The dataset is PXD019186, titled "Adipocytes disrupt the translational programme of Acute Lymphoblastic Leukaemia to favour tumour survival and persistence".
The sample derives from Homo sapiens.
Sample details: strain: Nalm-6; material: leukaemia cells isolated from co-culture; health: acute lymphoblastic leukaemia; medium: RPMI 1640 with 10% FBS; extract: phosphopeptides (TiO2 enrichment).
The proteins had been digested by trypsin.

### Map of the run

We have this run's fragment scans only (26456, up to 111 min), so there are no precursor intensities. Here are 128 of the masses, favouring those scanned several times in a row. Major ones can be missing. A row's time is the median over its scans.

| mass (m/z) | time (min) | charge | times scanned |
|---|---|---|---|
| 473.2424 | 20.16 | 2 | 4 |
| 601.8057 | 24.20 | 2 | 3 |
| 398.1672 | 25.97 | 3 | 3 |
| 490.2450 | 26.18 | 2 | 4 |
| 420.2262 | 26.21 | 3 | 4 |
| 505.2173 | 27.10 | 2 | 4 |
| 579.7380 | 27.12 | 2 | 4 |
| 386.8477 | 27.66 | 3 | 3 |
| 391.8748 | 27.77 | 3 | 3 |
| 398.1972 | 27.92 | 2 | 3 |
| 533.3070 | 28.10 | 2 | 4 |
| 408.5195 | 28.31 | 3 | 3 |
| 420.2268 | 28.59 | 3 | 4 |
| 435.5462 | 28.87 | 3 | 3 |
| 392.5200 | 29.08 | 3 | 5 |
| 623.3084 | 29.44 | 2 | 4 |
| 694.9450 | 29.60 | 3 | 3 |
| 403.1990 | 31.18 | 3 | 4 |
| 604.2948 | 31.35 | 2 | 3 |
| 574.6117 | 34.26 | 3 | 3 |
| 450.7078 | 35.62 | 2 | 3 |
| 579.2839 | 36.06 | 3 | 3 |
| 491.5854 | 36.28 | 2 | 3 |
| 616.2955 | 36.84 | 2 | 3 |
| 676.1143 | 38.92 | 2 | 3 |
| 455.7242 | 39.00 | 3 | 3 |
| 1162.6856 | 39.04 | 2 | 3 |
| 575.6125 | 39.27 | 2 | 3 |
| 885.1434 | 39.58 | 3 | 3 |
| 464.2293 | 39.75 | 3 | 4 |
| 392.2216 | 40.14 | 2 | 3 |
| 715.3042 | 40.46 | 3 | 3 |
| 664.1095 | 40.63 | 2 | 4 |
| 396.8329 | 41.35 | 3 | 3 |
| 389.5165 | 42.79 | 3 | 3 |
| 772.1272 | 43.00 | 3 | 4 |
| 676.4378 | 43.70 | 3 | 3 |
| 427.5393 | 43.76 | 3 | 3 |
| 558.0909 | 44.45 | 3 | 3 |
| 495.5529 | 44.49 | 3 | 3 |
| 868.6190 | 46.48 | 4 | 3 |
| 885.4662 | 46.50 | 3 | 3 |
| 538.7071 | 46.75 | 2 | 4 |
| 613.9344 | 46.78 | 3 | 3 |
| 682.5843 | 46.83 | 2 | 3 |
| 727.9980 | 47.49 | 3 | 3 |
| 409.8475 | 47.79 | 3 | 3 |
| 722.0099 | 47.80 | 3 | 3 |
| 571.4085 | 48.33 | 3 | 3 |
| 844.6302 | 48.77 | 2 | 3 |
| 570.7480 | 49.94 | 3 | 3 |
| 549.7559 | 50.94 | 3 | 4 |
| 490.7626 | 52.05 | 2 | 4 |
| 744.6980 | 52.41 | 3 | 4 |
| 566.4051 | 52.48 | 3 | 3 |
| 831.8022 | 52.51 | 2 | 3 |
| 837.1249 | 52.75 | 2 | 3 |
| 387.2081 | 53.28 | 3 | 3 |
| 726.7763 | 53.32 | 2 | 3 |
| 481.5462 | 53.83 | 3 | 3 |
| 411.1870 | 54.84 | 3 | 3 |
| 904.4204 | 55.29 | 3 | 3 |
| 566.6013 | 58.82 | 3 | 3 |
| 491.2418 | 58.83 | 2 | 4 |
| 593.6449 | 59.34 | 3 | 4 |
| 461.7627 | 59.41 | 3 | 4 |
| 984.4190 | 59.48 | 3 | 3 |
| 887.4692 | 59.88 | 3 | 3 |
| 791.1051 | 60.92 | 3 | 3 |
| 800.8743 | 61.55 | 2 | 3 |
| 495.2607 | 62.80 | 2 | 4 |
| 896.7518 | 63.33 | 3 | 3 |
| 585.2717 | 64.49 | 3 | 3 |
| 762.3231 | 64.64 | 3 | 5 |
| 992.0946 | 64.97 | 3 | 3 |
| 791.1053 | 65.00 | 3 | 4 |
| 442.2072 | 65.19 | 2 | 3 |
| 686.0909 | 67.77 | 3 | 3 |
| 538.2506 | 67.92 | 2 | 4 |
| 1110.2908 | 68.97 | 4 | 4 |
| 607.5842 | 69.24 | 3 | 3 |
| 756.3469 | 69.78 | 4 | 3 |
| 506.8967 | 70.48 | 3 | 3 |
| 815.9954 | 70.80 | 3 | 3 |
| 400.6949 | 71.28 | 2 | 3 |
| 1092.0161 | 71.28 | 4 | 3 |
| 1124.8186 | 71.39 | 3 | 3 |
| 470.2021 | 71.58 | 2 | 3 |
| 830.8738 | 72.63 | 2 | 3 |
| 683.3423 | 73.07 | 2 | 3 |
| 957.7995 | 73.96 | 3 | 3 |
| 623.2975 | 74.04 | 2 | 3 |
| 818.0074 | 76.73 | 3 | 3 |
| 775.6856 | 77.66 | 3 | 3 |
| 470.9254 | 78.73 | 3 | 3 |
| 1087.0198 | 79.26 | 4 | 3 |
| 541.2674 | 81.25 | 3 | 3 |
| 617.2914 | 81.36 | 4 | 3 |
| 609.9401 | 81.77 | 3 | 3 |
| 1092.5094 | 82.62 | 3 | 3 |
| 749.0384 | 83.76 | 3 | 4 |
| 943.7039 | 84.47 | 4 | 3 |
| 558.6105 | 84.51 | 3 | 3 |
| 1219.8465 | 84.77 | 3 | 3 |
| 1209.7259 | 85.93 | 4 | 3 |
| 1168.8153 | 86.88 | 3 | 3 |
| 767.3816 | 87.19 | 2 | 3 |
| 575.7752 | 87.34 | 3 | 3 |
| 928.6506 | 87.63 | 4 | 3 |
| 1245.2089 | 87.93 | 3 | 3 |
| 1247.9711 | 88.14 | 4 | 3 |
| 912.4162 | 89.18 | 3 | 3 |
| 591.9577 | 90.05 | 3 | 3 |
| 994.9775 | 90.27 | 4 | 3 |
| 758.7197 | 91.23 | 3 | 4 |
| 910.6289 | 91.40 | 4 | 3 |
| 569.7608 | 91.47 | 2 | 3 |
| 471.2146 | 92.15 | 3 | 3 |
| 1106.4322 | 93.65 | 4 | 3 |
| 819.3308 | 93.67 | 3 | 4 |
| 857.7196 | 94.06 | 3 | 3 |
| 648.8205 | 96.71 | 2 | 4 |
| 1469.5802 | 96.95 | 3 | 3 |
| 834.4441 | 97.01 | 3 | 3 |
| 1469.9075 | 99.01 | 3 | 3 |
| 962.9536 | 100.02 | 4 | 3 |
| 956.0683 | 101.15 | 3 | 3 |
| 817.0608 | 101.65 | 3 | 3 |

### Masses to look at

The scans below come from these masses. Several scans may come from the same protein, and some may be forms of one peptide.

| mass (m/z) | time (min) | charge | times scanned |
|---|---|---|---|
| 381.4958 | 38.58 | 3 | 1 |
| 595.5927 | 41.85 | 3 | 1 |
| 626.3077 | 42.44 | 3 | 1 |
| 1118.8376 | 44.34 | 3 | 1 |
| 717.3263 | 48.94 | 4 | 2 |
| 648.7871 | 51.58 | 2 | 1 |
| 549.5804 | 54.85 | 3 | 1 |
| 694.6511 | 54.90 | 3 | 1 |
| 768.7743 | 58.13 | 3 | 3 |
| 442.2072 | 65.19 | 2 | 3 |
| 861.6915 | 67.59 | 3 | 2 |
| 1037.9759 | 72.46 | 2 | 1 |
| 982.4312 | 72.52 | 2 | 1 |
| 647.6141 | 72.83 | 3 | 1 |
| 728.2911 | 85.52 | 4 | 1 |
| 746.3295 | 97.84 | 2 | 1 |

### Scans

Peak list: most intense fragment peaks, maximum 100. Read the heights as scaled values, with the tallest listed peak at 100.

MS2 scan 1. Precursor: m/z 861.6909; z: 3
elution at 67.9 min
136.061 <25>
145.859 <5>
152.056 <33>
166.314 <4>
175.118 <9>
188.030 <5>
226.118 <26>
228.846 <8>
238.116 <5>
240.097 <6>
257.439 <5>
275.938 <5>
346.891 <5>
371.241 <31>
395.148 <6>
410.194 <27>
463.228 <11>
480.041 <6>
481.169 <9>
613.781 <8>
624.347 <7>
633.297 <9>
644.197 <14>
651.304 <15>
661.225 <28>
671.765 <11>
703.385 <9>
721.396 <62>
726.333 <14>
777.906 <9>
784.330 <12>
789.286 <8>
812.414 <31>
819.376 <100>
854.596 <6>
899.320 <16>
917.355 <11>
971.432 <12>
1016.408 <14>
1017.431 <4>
Plausible peptides: not identified

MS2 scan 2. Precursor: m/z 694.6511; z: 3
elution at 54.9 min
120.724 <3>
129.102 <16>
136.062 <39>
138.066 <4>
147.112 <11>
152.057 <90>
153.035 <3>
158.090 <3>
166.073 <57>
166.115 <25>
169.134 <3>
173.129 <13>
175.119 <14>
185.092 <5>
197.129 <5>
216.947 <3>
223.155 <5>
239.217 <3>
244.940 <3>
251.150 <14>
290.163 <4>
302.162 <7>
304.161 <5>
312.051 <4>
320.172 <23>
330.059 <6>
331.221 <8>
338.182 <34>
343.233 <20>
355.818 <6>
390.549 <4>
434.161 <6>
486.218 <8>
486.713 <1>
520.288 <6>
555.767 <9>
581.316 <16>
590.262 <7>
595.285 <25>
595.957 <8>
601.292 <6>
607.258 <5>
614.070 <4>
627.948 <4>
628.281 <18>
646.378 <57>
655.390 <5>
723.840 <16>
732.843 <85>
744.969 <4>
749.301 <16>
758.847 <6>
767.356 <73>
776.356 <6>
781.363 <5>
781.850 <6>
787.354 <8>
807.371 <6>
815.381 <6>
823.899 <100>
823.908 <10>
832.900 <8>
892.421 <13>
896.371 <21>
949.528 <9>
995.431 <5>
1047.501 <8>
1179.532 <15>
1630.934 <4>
Plausible peptides:
#1 SLHLS(+79.97)PQEQSASYQDRR [90%]
Source protein: Kinetochore-associated protein DSN1 homolog (DSN1, Q9H410)
Labelled peaks:
- 158.090: y1-NH3
- 166.115: y2^2
- 173.129: a2
- 175.119: y1
- 223.155: internal LH-CO
- 251.150: internal LH
- 320.172: b3-H2O
- 331.221: y2
- 338.182: b3
- 486.713: b8^2
- 520.288: b5-H3PO4
- 555.767: y9^2
- 627.948: y15^3
- 723.840: y12-H2O^2
- 732.843: y12^2
- 767.356: y13-H3PO4^2
- 807.371: y6-NH3
- 823.899: y14-H3PO4^2
- 892.421: y15-H3PO4^2

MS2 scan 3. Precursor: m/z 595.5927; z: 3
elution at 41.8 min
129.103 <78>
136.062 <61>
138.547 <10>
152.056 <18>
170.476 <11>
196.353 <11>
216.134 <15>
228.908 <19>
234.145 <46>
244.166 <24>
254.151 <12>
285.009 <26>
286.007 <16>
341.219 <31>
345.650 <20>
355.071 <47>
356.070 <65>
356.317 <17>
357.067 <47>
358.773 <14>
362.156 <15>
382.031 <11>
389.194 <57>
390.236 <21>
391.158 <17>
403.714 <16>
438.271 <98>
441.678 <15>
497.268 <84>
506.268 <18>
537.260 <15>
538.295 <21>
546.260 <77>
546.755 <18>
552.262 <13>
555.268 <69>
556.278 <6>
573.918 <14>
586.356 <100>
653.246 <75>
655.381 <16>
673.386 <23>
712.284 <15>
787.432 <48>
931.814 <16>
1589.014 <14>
Plausible peptides:
#1 S(+79.97)PGRGDC(+57.02)STNSPVGVSK [90%]
Source protein: Histone-lysine N-methyltransferase, H3 lysine-36 specific (NSD1, Q96L73)
Labelled peaks:
- 129.103: y1-H2O
- 216.134: y2-H2O
- 234.145: y2
- 254.151: internal PVG
- 390.236: y4
- 586.356: y6
- 655.381: y7-H2O
- 673.386: y7
- 712.284: b7-H3PO4
- 787.432: y8

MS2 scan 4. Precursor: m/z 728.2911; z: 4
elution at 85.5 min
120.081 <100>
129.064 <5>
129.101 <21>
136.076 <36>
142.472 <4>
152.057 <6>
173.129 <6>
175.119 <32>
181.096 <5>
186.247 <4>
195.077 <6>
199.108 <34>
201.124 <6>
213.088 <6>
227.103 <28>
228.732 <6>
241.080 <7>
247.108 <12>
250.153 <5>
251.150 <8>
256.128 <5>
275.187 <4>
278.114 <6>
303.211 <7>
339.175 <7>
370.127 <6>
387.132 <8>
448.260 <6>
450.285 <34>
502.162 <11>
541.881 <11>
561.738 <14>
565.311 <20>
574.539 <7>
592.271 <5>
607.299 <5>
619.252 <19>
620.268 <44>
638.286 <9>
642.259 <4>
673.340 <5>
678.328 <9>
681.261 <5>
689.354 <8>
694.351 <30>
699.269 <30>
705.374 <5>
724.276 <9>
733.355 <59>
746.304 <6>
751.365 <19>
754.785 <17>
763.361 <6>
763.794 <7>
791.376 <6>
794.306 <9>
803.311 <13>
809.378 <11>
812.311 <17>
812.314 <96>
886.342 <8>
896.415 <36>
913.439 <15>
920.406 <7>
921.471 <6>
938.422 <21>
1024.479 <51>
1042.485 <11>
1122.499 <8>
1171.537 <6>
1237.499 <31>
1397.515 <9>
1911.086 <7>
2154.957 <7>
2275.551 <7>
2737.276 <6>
Plausible peptides:
#1 EEEIHIYQFPEC(+57.02)DS(+79.97)DEDEDFKR [99%]
Source protein: Septin-1 (SEPTIN1, Q8WYJ6)
Labelled peaks:
- 120.081: immonium F
- 136.076: immonium Y
- 175.119: y1
- 199.108: internal PE-CO
- 227.103: internal PE
- 241.080: b2-H2O
- 251.150: internal IH
- 303.211: y2
- 370.127: b3-H2O
- 387.132: internal PEC(+57.02)
- 450.285: y3
- 502.162: internal PEC(+57.02)D
- 561.738: y9-H3PO4^2
- 565.311: y4
- 574.539: y13^3
- 619.252: y10-H3PO4^2
- 620.268: b5-H2O
- 638.286: b5
- 694.351: y5
- 699.269: y11-H3PO4^2
- 733.355: b6-H2O
- 751.365: b6
- 763.794: y12-H3PO4^2
- 791.376: y6-H2O
- 809.378: y6
- 812.314: y13-H3PO4^2
- 896.415: b7-H2O
- 920.406: y7-H2O
- 938.422: y7
- 1024.479: b8-H2O
- 1042.485: b8
- 1171.537: b9-H2O
- 1237.499: y10-H3PO4
- 1397.515: y11-H3PO4

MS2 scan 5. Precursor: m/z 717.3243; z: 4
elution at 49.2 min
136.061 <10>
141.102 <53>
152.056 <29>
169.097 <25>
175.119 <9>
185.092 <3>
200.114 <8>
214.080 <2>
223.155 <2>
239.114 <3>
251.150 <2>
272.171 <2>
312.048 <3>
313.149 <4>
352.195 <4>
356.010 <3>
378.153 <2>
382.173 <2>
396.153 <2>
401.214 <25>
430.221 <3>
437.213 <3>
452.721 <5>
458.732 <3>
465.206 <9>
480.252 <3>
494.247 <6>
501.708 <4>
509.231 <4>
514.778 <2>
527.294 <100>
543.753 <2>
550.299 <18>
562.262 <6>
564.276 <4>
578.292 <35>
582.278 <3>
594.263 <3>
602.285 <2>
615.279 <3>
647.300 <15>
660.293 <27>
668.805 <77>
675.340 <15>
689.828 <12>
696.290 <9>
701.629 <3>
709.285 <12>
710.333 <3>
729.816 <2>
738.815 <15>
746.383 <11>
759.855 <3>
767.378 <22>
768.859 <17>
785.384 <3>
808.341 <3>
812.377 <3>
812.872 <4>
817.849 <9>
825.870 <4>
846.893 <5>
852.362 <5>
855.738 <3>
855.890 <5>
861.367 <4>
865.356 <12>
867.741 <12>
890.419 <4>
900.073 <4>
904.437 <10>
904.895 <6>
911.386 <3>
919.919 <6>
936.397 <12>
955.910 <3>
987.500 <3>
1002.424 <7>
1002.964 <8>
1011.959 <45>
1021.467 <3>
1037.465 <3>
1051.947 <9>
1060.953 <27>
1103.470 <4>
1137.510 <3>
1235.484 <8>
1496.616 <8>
Plausible peptides:
#1 APPQTHLPSGASSGTGSASATHGGGS(+79.97)PPGTR selected as M+1 [90%]
Source protein: Large proline-rich protein BAG6 (BAG6, P46379)
Labelled peaks:
- 141.102: a2
- 169.097: b2
- 175.119: y1
- 185.092: internal PS
- 223.155: internal HL-CO
- 239.114: internal TH
- 251.150: internal HL
- 313.149: internal PSGA
- 352.195: internal THL
- 452.721: y10-H3PO4^2
- 501.708: y10^2
- 527.294: y5
- 564.276: b12-NH3^2
- 582.278: y13-H3PO4^2
- 689.828: y16-H3PO4^2
- 729.816: y16-H2O^2
- 738.815: y16^2
- 768.859: y18-H3PO4^2
- 808.341: y8
- 812.377: y19-H3PO4^2
- 812.872: y19-H3PO4^2 isotope
- 817.849: y18^2
- 852.362: y19-H2O^2
- 855.890: y20-H3PO4^2
- 861.367: y19^2
- 865.356: y9
- 904.437: y10-H3PO4
- 919.919: y22-H3PO4^2
- 1002.424: y10
- 1011.959: y24-H3PO4^2
- 1051.947: y24-H2O^2
- 1060.953: y24^2
- 1103.470: y11

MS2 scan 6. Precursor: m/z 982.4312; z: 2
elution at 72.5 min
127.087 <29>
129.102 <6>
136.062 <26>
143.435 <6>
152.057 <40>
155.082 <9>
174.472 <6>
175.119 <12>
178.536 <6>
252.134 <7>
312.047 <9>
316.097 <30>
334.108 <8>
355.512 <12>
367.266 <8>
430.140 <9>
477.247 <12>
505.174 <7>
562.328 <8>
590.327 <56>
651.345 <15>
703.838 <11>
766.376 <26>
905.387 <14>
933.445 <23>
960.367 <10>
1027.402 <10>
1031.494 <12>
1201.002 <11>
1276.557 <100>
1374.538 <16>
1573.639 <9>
Plausible peptides:
#1 GPPGPALPATMNNSSS(+79.97)ETR [25%]
#2 GPPGPALPATMNNSS(+79.97)SETR [20%]
#3 GPPGPALPATMNNS(+79.97)SSETR [20%]
#4 GPPGPALPATMNNSSSET(+79.97)R [15%]
Source protein: Condensin complex subunit 2 (NCAPH, Q15003), if the peptide is right
Labelled peaks for the leading candidate:
- 127.087: a2
- 155.082: b2
- 175.119: y1
- 252.134: b3
- 477.247: b6
- 590.327: b7
- 905.387: y17^2
- 933.445: precursor-H3PO4^2
- 1276.557: y12-H3PO4
- 1374.538: y12

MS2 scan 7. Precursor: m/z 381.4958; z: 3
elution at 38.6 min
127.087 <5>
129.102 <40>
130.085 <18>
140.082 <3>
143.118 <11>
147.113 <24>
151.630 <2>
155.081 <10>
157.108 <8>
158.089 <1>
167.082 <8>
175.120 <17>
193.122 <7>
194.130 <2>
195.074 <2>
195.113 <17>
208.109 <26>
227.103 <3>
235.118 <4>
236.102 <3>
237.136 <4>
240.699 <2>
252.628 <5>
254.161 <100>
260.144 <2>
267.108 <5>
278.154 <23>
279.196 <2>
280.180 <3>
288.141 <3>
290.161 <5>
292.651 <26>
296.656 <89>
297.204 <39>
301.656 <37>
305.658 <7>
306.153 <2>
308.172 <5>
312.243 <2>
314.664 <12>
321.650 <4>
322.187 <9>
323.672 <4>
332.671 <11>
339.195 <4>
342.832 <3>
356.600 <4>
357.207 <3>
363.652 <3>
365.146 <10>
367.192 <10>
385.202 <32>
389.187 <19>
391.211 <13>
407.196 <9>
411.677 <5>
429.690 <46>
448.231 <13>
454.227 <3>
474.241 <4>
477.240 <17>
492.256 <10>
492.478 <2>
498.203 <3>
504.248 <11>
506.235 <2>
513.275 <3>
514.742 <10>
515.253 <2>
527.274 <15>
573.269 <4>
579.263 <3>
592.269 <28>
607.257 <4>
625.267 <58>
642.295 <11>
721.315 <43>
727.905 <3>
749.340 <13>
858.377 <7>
Plausible peptides:
#1 RPMSS(+79.97)PEMK [80%]
#2 RPMS(+79.97)SPEMK [20%]
Source protein: Host cell factor 1 (HCFC1, P51610)
Labelled peaks for the leading candidate:
- 129.102: y1-H2O
- 130.085: y1-NH3
- 147.113: y1
- 237.136: b2-NH3
- 252.628: y4^2
- 254.161: b2
- 260.144: y2-H2O
- 278.154: y2
- 357.207: a3
- 367.192: b3-H2O
- 385.202: b3
- 389.187: y3-H2O
- 407.196: y3
- 454.227: b4-H2O
- 504.248: y4
- 573.269: y5-H3PO4

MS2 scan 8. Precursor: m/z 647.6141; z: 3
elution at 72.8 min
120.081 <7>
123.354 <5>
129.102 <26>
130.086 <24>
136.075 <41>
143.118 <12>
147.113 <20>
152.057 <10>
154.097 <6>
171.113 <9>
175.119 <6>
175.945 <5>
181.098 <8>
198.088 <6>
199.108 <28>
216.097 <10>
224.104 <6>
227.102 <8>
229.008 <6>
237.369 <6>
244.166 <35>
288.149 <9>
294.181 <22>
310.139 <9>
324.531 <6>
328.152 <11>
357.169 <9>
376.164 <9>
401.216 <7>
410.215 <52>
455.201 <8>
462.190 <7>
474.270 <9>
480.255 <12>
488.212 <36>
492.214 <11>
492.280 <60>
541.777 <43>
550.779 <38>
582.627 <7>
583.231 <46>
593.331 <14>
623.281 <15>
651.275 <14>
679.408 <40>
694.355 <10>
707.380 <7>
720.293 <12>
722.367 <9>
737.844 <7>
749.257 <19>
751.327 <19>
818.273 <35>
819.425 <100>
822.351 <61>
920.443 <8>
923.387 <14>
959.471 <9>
Plausible peptides:
#1 RMS(+79.97)MYSQGTPETPTFK [99%]
Source protein: Rho family-interacting cell polarization regulator 2 (RIPOR2, Q9Y4F9)
Labelled peaks:
- 120.081: immonium F
- 129.102: y1-H2O
- 130.086: y1-NH3
- 136.075: immonium Y
- 147.113: y1
- 171.113: internal TP-CO
- 181.098: internal TP-H2O
- 198.088: internal SQ-H2O
- 199.108: internal TP
- 216.097: internal SQ
- 227.102: internal PE
- 288.149: b2
- 294.181: y2
- 310.139: internal TPE-H2O
- 328.152: internal TPE
- 357.169: b3-H3PO4
- 401.216: y7-H2O^2
- 410.215: y7^2
- 462.190: b8-H3PO4^2
- 474.270: y4-H2O
- 480.255: y9-H2O^2
- 488.212: b4-H3PO4
- 492.280: y4
- 593.331: y5
- 651.275: b5-H3PO4
- 722.367: y6
- 749.257: b5
- 818.273: b6-H2O
- 819.425: y7
- 923.387: b8-H3PO4
- 959.471: y9-H2O

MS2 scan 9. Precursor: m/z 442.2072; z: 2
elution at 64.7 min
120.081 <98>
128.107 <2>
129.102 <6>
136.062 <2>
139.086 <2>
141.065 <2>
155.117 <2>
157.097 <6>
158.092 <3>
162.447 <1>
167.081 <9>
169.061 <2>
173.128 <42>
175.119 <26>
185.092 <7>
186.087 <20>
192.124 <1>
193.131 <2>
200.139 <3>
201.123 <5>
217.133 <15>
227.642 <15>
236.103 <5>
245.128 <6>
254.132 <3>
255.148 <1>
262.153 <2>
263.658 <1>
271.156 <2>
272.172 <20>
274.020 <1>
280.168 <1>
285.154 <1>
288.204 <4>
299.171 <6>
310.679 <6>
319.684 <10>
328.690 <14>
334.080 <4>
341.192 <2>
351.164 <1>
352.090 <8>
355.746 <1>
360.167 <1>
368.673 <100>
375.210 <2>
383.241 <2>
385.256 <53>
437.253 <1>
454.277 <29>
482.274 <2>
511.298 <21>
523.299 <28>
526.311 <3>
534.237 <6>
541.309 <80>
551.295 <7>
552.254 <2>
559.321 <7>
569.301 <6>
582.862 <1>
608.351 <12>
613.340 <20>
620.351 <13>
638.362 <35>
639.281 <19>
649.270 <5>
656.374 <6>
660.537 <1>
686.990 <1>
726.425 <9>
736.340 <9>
Plausible peptides:
#1 FPSS(+79.97)PLR [95%]
Source protein: Retinoblastoma-associated protein (RB1, P06400)
Labelled peaks:
- 120.081: immonium F
- 157.097: internal PS-CO
- 158.092: y1-NH3
- 167.081: internal PS-H2O
- 175.119: y1
- 185.092: internal PS
- 217.133: a2
- 227.642: y4-H3PO4^2
- 245.128: b2
- 271.156: y5-H3PO4^2
- 288.204: y2
- 319.684: y6-H3PO4^2
- 334.080: internal PSS(+79.97)-H2O
- 352.090: internal PSS(+79.97)
- 368.673: y6^2
- 385.256: y3
- 454.277: y4-H3PO4
- 541.309: y5-H3PO4
- 552.254: y4
- 638.362: y6-H3PO4
- 639.281: y5
- 736.340: y6

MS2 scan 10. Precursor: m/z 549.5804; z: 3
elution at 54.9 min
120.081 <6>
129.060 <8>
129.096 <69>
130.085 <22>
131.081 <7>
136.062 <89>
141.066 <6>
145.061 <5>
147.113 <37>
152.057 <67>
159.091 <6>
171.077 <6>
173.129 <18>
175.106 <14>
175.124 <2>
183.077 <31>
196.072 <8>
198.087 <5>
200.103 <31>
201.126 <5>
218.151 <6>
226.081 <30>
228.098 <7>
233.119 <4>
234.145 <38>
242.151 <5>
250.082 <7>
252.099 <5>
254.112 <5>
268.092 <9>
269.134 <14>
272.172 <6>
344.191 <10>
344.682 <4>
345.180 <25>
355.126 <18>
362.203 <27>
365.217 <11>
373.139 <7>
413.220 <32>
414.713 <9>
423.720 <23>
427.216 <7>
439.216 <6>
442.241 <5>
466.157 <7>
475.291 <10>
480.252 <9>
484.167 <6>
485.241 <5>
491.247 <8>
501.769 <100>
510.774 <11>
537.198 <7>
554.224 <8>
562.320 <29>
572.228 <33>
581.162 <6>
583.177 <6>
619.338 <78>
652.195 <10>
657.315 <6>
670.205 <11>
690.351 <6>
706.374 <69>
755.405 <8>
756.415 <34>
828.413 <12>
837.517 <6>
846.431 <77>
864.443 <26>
Plausible peptides:
#1 AQS(+79.97)TDSLGTSGSLQSK [65%]
#2 AQST(+79.97)DSLGTSGSLQSK [25%]
#3 AQSTDS(+79.97)LGTSGSLQSK [10%]
Source protein: Rab GTPase-binding effector protein 1 (RABEP1, Q15276)
Labelled peaks for the leading candidate:
- 130.085: y1-NH3
- 145.061: internal SG
- 147.113: y1
- 183.077: b2-NH3
- 200.103: b2
- 234.145: y2
- 242.151: internal LQ
- 344.191: y3-H2O
- 344.682: y7-H2O^2
- 345.180: y3-NH3
- 362.203: y3
- 423.720: y9-H2O^2
- 475.291: y4
- 562.320: y5
- 572.228: b6-H3PO4
- 583.177: b5
- 619.338: y6
- 652.195: b6-H2O
- 670.205: b6
- 706.374: y7
- 846.431: y9-H2O
- 864.443: y9

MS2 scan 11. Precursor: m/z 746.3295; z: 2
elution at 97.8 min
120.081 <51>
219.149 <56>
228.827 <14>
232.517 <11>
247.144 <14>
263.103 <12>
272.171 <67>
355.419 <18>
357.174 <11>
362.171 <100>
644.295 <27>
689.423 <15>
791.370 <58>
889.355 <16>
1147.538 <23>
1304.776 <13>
Plausible peptides:
#1 VFDLQFSTDS(+79.97)PR [80%]
Source protein: Condensin complex subunit 2 (NCAPH, Q15003), if the peptide is right
Labelled peaks:
- 120.081: immonium F
- 219.149: a2
- 247.144: b2
- 263.103: internal FD
- 272.171: y2
- 362.171: b3
- 644.295: y6-H3PO4
- 791.370: y7-H3PO4
- 889.355: y7
- 1147.538: y10-H3PO4

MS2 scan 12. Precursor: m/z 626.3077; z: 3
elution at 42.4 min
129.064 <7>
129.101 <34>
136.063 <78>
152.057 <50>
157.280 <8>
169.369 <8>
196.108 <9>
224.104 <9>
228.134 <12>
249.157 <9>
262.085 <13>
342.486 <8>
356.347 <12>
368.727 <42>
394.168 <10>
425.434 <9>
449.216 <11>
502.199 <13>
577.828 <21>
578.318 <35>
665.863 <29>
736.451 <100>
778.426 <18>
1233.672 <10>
Plausible peptides:
#1 GS(+79.97)PAGPPPSQGQPAARPPK [60%]
Source protein: Protein cramped-like (CRAMP1, Q96RY5), if the peptide is right
Labelled peaks:
- 129.101: y1-H2O
- 224.104: b3-H3PO4
- 368.727: y7^2
- 449.216: b6-H3PO4
- 665.863: y13^2
- 736.451: y7
- 778.426: y16^2
- 1233.672: y12

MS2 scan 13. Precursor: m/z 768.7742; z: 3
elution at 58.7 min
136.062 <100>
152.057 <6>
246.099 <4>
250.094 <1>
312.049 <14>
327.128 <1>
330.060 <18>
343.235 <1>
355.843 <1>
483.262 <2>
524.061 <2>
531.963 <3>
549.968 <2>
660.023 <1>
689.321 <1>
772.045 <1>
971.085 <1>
Plausible peptides: no peptide assigned

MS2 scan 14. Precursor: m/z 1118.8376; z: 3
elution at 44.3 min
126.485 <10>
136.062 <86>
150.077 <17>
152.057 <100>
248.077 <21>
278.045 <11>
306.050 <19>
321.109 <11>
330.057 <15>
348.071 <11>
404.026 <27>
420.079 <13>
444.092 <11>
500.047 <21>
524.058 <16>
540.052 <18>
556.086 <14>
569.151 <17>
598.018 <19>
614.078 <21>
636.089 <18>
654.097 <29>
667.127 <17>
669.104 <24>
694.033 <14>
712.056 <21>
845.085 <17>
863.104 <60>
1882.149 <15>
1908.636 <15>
Plausible peptides: no confident match

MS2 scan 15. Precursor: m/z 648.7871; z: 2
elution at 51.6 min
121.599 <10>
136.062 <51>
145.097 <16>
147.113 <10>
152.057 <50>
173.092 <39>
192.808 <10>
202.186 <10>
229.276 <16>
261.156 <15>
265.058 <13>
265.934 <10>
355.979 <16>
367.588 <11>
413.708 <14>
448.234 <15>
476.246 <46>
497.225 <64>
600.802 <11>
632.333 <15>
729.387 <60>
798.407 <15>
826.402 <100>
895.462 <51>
Plausible peptides:
#1 TAMPS(+79.97)PGVSQNK [99%]
Source protein: B-cell CLL/lymphoma 9-like protein (BCL9L, Q86UU0)
Labelled peaks:
- 145.097: a2
- 147.113: y1
- 173.092: b2
- 261.156: y2
- 265.058: internal PS(+79.97)
- 448.234: y9-H3PO4^2
- 476.246: y4
- 497.225: y9^2
- 632.333: y6
- 729.387: y7
- 798.407: y8-H3PO4
- 895.462: y9-H3PO4

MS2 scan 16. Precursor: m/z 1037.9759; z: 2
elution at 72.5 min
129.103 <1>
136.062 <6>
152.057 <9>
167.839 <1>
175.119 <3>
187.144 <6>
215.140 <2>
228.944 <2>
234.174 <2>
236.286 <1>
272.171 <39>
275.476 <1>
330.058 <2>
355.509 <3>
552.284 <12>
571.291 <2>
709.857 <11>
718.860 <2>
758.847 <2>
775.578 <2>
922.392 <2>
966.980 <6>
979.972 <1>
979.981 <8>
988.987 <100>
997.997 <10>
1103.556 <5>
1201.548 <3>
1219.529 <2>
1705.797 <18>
Plausible peptides:
#1 TLQTDSIDSFETQRT(+79.97)PR [75%]
#2 TLQTDSIDS(+79.97)FETQRTPR [5%]
#3 TLQTDSIDSFET(+79.97)QRTPR [5%]
Source protein: Retinoblastoma-associated protein (RB1, P06400)
Labelled peaks for the leading candidate:
- 175.119: y1
- 187.144: a2
- 215.140: b2
- 272.171: y2
- 552.284: y9-H3PO4^2
- 709.857: y12-H3PO4^2
- 758.847: y12^2
- 922.392: y15-NH3^2
- 988.987: precursor-H3PO4^2
- 1103.556: y9-H3PO4
- 1201.548: y9
- 1219.529: b11-H2O
- 1705.797: b15-H3PO4

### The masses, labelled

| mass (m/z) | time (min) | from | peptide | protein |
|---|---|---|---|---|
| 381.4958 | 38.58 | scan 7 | RPMSS(+79.97)PEMK (site uncertain) | HCFC1 |
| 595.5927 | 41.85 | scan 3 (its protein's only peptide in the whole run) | S(+79.97)PGRGDC(+57.02)STNSPVGVSK | NSD1 (rests on one peptide) |
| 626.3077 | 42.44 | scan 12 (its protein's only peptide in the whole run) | GS(+79.97)PAGPPPSQGQPAARPPK (uncertain) | CRAMP1, if the peptide is right (rests on one peptide) |
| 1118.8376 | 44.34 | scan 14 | unknown | - |
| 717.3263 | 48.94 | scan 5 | APPQTHLPSGASSGTGSASATHGGGS(+79.97)PPGTR selected as M+1 | BAG6 |
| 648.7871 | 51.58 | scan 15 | TAMPS(+79.97)PGVSQNK | BCL9L |
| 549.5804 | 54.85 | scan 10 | AQS(+79.97)TDSLGTSGSLQSK (site uncertain) | RABEP1 |
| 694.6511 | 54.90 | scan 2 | SLHLS(+79.97)PQEQSASYQDRR | DSN1 |
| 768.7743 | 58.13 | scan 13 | unknown | - |
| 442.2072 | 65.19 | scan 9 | FPSS(+79.97)PLR | RB1 |
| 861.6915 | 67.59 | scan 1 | unknown | - |
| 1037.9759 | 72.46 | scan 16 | TLQTDSIDSFETQRT(+79.97)PR (site uncertain) | RB1 |
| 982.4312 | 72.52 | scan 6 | GPPGPALPATMNNSSS(+79.97)ETR (only a guess) | NCAPH, if the peptide is right |
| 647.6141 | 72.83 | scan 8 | RMS(+79.97)MYSQGTPETPTFK | RIPOR2 |
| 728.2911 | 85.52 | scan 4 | EEEIHIYQFPEC(+57.02)DS(+79.97)DEDEDFKR | SEPTIN1 |
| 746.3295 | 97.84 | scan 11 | VFDLQFSTDS(+79.97)PR (uncertain) | NCAPH, if the peptide is right |

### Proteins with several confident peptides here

- Scans 9 and 16: 2 peptides of Retinoblastoma-associated protein (RB1, P06400). These scans cover residues 342-358 and 792-798 of its 928 residues.